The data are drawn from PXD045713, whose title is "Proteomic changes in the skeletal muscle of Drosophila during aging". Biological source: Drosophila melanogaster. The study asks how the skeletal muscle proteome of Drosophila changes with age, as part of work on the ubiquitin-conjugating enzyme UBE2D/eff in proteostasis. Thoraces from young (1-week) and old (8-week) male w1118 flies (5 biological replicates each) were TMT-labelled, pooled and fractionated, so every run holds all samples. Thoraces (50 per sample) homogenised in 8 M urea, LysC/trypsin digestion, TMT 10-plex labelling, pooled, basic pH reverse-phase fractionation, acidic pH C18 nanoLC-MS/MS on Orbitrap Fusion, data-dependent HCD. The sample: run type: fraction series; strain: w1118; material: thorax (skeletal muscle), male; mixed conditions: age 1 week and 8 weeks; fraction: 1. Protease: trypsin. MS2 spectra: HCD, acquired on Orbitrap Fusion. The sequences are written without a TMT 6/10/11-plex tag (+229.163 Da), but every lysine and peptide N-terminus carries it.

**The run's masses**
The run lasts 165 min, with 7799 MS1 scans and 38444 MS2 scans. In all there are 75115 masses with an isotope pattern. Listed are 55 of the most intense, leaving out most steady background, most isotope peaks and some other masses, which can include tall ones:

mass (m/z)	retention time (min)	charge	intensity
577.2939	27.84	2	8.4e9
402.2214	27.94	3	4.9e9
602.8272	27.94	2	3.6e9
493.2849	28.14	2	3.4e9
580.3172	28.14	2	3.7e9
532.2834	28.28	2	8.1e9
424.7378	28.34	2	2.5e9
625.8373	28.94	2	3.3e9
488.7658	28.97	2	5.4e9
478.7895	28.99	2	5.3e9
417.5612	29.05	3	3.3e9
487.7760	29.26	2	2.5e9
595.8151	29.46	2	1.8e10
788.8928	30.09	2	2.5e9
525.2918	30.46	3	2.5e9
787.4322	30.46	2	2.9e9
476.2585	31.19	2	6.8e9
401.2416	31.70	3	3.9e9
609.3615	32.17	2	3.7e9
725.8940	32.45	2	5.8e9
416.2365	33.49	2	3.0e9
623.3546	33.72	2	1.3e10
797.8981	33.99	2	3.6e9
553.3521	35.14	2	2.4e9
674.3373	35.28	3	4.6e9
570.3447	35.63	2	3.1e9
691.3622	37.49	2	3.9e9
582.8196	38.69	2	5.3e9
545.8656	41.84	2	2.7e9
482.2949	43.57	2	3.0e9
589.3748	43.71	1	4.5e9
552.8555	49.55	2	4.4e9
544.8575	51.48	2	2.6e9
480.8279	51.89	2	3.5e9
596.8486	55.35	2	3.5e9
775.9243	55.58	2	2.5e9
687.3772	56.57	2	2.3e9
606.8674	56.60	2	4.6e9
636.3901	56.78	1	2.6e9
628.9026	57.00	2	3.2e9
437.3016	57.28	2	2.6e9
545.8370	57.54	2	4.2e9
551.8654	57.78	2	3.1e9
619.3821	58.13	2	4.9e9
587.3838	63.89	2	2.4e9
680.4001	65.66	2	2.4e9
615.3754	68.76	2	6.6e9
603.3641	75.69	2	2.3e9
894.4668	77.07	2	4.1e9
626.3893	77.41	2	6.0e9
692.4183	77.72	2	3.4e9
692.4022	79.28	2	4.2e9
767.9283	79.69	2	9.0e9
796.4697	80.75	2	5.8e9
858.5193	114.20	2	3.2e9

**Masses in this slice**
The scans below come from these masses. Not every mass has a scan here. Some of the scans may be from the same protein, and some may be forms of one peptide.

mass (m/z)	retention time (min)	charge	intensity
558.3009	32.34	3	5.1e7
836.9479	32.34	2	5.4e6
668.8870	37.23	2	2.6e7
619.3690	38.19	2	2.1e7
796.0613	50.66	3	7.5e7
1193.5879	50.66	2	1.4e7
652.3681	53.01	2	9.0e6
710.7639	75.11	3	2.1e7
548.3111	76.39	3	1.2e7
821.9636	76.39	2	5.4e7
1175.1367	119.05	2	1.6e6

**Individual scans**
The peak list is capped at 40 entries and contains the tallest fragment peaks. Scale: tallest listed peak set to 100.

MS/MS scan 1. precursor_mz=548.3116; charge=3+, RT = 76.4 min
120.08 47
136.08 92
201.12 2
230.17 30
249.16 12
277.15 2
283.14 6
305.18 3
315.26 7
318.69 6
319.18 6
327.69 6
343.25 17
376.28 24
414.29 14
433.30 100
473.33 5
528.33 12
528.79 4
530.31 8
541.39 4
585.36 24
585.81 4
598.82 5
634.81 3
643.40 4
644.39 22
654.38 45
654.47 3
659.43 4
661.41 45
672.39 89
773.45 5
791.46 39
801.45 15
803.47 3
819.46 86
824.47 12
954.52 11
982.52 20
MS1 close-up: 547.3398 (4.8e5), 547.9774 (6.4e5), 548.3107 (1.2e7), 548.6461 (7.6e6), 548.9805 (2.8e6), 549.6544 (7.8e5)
Candidates, best first:
1. IANGSFYLDGK - firm, 99%
Peak assignments: 120.08 (imm(F)), 136.08 (imm(Y)), 230.17 (cleaved tag), 249.16 (int YL-CO), 277.15 (int YL), 315.26 (a1), 343.25 (b1), 376.28 (y1), 414.29 (b2), 433.30 (y2), 528.33 (b3), 530.31 (y3-H2O), 585.36 (b4), 643.40 (y4-H2O), 644.39 (a5), 654.38 (b5-H2O), 661.41 (y4), 672.39 (b5), 791.46 (a6), 801.45 (b6-H2O), 819.46 (b6), 824.47 (y5), 954.52 (a7), 982.52 (b7)

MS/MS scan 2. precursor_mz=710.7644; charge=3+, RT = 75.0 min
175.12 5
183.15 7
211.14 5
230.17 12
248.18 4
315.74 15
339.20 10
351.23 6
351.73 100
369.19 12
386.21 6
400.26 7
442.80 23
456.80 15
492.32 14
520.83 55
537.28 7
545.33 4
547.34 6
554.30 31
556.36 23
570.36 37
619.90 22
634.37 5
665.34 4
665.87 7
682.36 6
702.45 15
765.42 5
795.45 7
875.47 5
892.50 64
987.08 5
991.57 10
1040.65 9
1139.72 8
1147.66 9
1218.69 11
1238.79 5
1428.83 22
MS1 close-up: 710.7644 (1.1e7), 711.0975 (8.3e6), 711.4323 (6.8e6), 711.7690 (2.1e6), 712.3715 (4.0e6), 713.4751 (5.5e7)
Candidates, best first:
1. KDPIAGVVPLQPAPNR - firm, 99%
Peak assignments: 175.12 (y1), 183.15 (int PI-CO), 211.14 (int PI), 230.17 (cleaved tag), 339.20 (int PLQ), 351.73 (b2^2), 369.19 (y3-NH3), 386.21 (y3), 400.26 (b3^2), 456.80 (b4^2), 492.32 (b5^2), 520.83 (b6^2), 537.28 (y5-NH3), 554.30 (y5), 570.36 (b7^2), 619.90 (b8^2), 665.34 (y6-NH3), 682.36 (y6), 702.45 (b2), 795.45 (y7), 875.47 (y8-NH3), 892.50 (y8), 991.57 (y9), 1040.65 (b6), 1139.72 (b7), 1147.66 (y11), 1218.69 (y12), 1238.79 (b8), 1428.83 (y14)

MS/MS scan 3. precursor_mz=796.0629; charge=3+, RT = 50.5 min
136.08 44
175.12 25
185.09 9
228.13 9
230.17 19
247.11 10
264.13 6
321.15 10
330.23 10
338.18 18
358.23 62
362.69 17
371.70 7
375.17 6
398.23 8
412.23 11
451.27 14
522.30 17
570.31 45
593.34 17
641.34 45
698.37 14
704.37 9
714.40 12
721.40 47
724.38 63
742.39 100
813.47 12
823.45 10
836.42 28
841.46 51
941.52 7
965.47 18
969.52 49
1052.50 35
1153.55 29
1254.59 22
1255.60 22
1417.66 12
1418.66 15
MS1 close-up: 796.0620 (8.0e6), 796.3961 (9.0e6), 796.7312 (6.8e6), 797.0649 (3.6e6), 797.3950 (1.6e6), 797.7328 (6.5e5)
Candidates, best first:
1. QPDATVQYTTSEDQAALYR - firm, 99%
Peak assignments: 136.08 (imm(Y)), 175.12 (y1), 228.13 (int VQ), 230.17 (cleaved tag), 321.15 (y2-NH3), 330.23 (a1), 338.18 (y2), 358.23 (b1), 451.27 (y3), 522.30 (y4), 570.31 (b3), 593.34 (y5), 641.34 (b4), 704.37 (y6-NH3), 714.40 (a5), 721.40 (y6), 724.38 (b5-H2O), 742.39 (b5), 813.47 (a6), 823.45 (b6-H2O), 836.42 (y7), 841.46 (b6), 941.52 (a7), 965.47 (y8), 969.52 (b7), 1052.50 (y9), 1153.55 (y10), 1254.59 (y11), 1255.60 (y11 iso1), 1417.66 (y12), 1418.66 (y12 iso1)

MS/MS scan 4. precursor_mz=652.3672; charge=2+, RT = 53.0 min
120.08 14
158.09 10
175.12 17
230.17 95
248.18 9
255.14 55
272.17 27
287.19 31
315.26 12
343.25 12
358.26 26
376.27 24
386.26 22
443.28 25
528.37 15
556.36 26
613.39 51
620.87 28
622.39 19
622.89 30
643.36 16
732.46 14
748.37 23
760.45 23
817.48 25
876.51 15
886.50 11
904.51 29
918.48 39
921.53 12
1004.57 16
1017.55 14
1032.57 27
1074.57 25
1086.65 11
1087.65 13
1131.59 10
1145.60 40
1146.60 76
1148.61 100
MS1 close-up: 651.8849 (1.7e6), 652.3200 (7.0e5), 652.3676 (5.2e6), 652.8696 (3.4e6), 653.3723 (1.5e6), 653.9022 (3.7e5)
Candidates, best first:
1. GVGLGFGSQPR - firm, 99%
Peak assignments: 120.08 (imm(F)), 158.09 (y1-NH3), 175.12 (y1), 230.17 (cleaved tag), 255.14 (y2-NH3), 272.17 (y2), 287.19 (b1), 358.26 (a2), 386.26 (b2), 443.28 (b3), 528.37 (a4), 556.36 (b4), 613.39 (b5), 643.36 (parent-H2O^2), 732.46 (a6), 748.37 (y7), 760.45 (b6), 817.48 (b7), 876.51 (a8), 886.50 (b8-H2O), 904.51 (b8), 918.48 (y9), 1004.57 (a9), 1017.55 (y10), 1032.57 (b9)

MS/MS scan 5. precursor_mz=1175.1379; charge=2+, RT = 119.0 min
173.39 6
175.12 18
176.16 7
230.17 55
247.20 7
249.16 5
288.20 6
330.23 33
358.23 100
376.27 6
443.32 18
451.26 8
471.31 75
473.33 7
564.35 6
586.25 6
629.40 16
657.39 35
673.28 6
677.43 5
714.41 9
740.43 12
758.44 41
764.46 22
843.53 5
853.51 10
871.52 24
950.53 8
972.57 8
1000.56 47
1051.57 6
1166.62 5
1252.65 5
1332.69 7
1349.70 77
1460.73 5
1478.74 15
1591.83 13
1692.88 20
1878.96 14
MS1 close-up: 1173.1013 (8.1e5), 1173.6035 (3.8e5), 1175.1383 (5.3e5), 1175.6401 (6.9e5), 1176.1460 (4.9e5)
Candidates, best first:
1. QLWTLEPSNTGESIIYLR - firm, 99%
Peak assignments: 175.12 (y1), 230.17 (cleaved tag), 288.20 (y2), 330.23 (a1), 358.23 (b1), 443.32 (a2), 451.26 (y3), 471.31 (b2), 564.35 (y4), 586.25 (int PSNTGE), 629.40 (a3), 657.39 (b3), 677.43 (y5), 740.43 (b4-H2O), 758.44 (b4), 764.46 (y6), 843.53 (a5), 853.51 (b5-H2O), 871.52 (b5), 950.53 (y8), 972.57 (a6), 1000.56 (b6), 1051.57 (y9), 1166.62 (parent-NH3^2), 1252.65 (y11), 1349.70 (y12), 1460.73 (y13-H2O), 1478.74 (y13), 1591.83 (y14), 1692.88 (y15), 1878.96 (y16)

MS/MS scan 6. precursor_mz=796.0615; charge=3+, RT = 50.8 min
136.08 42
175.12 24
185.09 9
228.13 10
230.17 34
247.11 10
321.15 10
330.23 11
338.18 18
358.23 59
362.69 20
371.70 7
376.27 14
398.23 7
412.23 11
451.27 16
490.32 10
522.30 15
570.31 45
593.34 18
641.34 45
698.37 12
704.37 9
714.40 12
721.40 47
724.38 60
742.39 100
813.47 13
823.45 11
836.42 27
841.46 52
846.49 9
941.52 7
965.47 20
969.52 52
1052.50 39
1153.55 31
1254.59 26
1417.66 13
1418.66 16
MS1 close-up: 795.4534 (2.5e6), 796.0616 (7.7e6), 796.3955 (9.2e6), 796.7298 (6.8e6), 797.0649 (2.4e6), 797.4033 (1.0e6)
The same precursor as scan 3 and at about the same time. Recurring here: that scan's y5, y6, y7, y8, y9, y10, y11 and y12.
Candidates, best first:
1. QPDATVQYTTSEDQAALYR - firm, 99%
Peak assignments: 136.08 (imm(Y)), 175.12 (y1), 228.13 (int VQ), 230.17 (cleaved tag), 321.15 (y2-NH3), 330.23 (a1), 338.18 (y2), 358.23 (b1), 451.27 (y3), 522.30 (y4), 570.31 (b3), 593.34 (y5), 641.34 (b4), 704.37 (y6-NH3), 714.40 (a5), 721.40 (y6), 724.38 (b5-H2O), 742.39 (b5), 813.47 (a6), 823.45 (b6-H2O), 836.42 (y7), 841.46 (b6), 941.52 (a7), 965.47 (y8), 969.52 (b7), 1052.50 (y9), 1153.55 (y10), 1254.59 (y11), 1417.66 (y12), 1418.66 (y12 iso1)

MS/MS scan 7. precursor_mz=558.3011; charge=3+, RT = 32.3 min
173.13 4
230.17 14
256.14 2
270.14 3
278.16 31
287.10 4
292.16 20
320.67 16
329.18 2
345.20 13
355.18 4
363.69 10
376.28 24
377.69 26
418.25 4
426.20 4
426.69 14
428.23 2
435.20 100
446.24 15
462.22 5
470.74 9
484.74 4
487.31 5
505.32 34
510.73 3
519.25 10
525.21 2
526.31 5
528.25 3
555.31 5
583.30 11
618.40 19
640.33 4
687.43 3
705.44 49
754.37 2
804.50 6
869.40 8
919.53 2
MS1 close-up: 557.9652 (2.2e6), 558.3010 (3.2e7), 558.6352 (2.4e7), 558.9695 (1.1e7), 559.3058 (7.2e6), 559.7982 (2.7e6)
Candidates, best first:
1. DTHGNDVSLEK - firm, 99%
Peak assignments: 230.17 (cleaved tag), 287.10 (int GND), 292.16 (b3^2), 320.67 (b4^2), 345.20 (b1), 376.28 (y1), 377.69 (b5^2), 418.25 (a2), 426.20 (b6-H2O^2), 426.69 (b6-NH3^2), 428.23 (b2-H2O), 435.20 (b6^2), 446.24 (b2), 484.74 (b7^2), 487.31 (y2-H2O), 505.32 (y2), 519.25 (b8-H2O^2), 528.25 (b8^2), 555.31 (a3), 583.30 (b3), 618.40 (y3), 640.33 (b4), 687.43 (y4-H2O), 705.44 (y4), 754.37 (b5), 804.50 (y5), 869.40 (b6), 919.53 (y6)

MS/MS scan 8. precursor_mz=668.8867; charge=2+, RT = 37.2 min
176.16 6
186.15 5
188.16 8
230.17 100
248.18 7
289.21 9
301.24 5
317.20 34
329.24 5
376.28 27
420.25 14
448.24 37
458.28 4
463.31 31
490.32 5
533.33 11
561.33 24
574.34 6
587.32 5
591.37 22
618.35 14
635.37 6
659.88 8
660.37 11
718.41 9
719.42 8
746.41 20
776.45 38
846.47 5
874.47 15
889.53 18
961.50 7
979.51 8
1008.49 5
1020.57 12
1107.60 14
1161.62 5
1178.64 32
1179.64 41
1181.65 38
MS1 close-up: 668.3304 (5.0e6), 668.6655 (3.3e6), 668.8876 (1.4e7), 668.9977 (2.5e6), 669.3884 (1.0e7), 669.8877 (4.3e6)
Candidates, best first:
1. SMLGQQSK - firm, 99%
Peak assignments: 230.17 (cleaved tag), 289.21 (a1), 317.20 (b1), 376.28 (y1), 420.25 (a2), 448.24 (b2), 463.31 (y2), 533.33 (a3), 561.33 (b3), 574.34 (y3-NH3), 591.37 (y3), 618.35 (b4), 659.88 (parent-H2O^2), 660.37 (parent-NH3^2), 718.41 (a5), 719.42 (y4), 746.41 (b5), 776.45 (y5), 846.47 (a6), 874.47 (b6), 889.53 (y6), 961.50 (b7), 1020.57 (y7)

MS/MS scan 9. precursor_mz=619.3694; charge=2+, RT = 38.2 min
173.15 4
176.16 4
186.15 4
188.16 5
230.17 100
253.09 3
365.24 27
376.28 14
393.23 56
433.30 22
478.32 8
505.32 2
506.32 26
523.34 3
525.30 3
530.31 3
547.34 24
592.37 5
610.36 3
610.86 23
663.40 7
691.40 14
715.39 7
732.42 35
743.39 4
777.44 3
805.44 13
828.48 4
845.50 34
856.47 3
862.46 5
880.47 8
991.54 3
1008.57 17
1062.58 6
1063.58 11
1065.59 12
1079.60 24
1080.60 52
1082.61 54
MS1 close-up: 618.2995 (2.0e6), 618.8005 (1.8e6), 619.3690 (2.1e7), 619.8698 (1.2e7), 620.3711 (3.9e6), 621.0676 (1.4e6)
Candidates, best first:
1. YLNANGK - firm, 98%
Peak assignments: 230.17 (cleaved tag), 365.24 (a1), 376.28 (y1), 393.23 (b1), 433.30 (y2), 478.32 (a2), 506.32 (b2), 530.31 (y3-NH3), 547.34 (y3), 592.37 (a3), 610.36 (parent-H2O^2), 610.86 (parent-NH3^2), 663.40 (a4), 691.40 (b4), 715.39 (y5-NH3), 732.42 (y5), 777.44 (a5), 805.44 (b5), 828.48 (y6-NH3), 845.50 (y6), 862.46 (b6)

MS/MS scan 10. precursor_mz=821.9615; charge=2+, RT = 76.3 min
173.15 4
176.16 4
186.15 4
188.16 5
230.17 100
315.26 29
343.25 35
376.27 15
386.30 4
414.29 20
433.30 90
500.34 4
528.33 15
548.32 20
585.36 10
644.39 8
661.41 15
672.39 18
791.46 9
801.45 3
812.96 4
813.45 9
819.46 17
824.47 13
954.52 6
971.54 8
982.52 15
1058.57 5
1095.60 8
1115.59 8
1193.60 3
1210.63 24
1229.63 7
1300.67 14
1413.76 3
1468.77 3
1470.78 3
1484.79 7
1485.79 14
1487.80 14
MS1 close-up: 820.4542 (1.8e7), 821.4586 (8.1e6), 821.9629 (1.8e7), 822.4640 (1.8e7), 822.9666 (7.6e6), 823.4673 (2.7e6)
Same neutral mass as scan 1, in a different charge state and at about the same time. Recurring here: scan 1's b4, b5, b6, b7, y1, y2, y4 and y5.
Candidates, best first:
1. IANGSFYLDGK - firm, 99%
Peak assignments: 230.17 (cleaved tag), 315.26 (a1), 343.25 (b1), 376.27 (y1), 386.30 (a2), 414.29 (b2), 433.30 (y2), 500.34 (a3), 528.33 (b3), 548.32 (y3), 585.36 (b4), 644.39 (a5), 661.41 (y4), 672.39 (b5), 791.46 (a6), 801.45 (b6-H2O), 812.96 (parent-H2O^2), 813.45 (parent-NH3^2), 819.46 (b6), 824.47 (y5), 954.52 (a7), 971.54 (y6), 982.52 (b7), 1058.57 (y7), 1095.60 (b8), 1115.59 (y8), 1193.60 (b9-NH3), 1210.63 (b9), 1229.63 (y9), 1300.67 (y10)

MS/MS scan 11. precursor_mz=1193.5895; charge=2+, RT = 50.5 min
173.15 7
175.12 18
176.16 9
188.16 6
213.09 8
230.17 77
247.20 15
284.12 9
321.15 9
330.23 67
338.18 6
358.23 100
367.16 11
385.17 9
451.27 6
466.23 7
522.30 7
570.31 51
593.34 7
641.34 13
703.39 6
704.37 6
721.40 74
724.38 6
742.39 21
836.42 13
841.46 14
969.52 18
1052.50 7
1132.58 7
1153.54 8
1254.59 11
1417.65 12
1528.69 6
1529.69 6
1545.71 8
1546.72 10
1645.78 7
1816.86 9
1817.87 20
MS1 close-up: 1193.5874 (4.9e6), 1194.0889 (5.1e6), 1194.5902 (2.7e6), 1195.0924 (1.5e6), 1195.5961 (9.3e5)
Same neutral mass as scan 6, in a different charge state and at about the same time. The peaks in common include that scan's y4, y5, y6, y7, y9, y10, y11 and y12.
Candidates, best first:
1. QPDATVQYTTSEDQAALYR - firm, 99%
Peak assignments: 175.12 (y1), 213.09 (int PD), 230.17 (cleaved tag), 284.12 (int PDA), 321.15 (y2-NH3), 330.23 (a1), 338.18 (y2), 358.23 (b1), 385.17 (int PDAT), 451.27 (y3), 522.30 (y4), 570.31 (b3), 593.34 (y5), 641.34 (b4), 704.37 (y6-NH3), 721.40 (y6), 724.38 (b5-H2O), 742.39 (b5), 836.42 (y7), 841.46 (b6), 969.52 (b7), 1052.50 (y9), 1132.58 (b8), 1153.54 (y10), 1254.59 (y11), 1417.65 (y12), 1528.69 (y13-NH3), 1529.69 (y13-NH3 iso1), 1545.71 (y13), 1546.72 (y13 iso1), 1816.86 (y16)

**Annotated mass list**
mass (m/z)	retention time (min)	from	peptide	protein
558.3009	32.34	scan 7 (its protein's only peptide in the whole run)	DTHGNDVSLEK	Glutathione peroxidase (Q86NS7) (rests on one peptide)
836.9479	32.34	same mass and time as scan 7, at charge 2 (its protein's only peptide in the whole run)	DTHGNDVSLEK	Glutathione peroxidase (Q86NS7) (rests on one peptide)
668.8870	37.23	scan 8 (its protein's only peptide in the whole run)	SMLGQQSK	EndoB (rests on one peptide)
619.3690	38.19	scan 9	YLNANGK	sn
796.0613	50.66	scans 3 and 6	QPDATVQYTTSEDQAALYR	Mfe2
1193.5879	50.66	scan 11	QPDATVQYTTSEDQAALYR	Mfe2
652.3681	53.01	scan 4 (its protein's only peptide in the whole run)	GVGLGFGSQPR	RH70372p (Q8MQL9) (rests on one peptide)
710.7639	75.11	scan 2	KDPIAGVVPLQPAPNR	Mfe2
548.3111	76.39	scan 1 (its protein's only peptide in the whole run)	IANGSFYLDGK	Galactose mutarotase (C5WLR2) (rests on one peptide)
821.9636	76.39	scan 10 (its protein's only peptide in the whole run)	IANGSFYLDGK	Galactose mutarotase (C5WLR2) (rests on one peptide)
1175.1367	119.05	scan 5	QLWTLEPSNTGESIIYLR	sn

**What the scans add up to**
- Scans 2, 3, 6 and 11: 2 peptides of Peroxisomal multifunctional enzyme type 2 (Mfe2, Q9VXJ0). These scans cover residues 458-492 of its 598 residues.
- Scans 5 and 9: 2 peptides of Protein singed (sn, Q24524). These scans cover residues 57-74 and 210-216 of its 512 residues.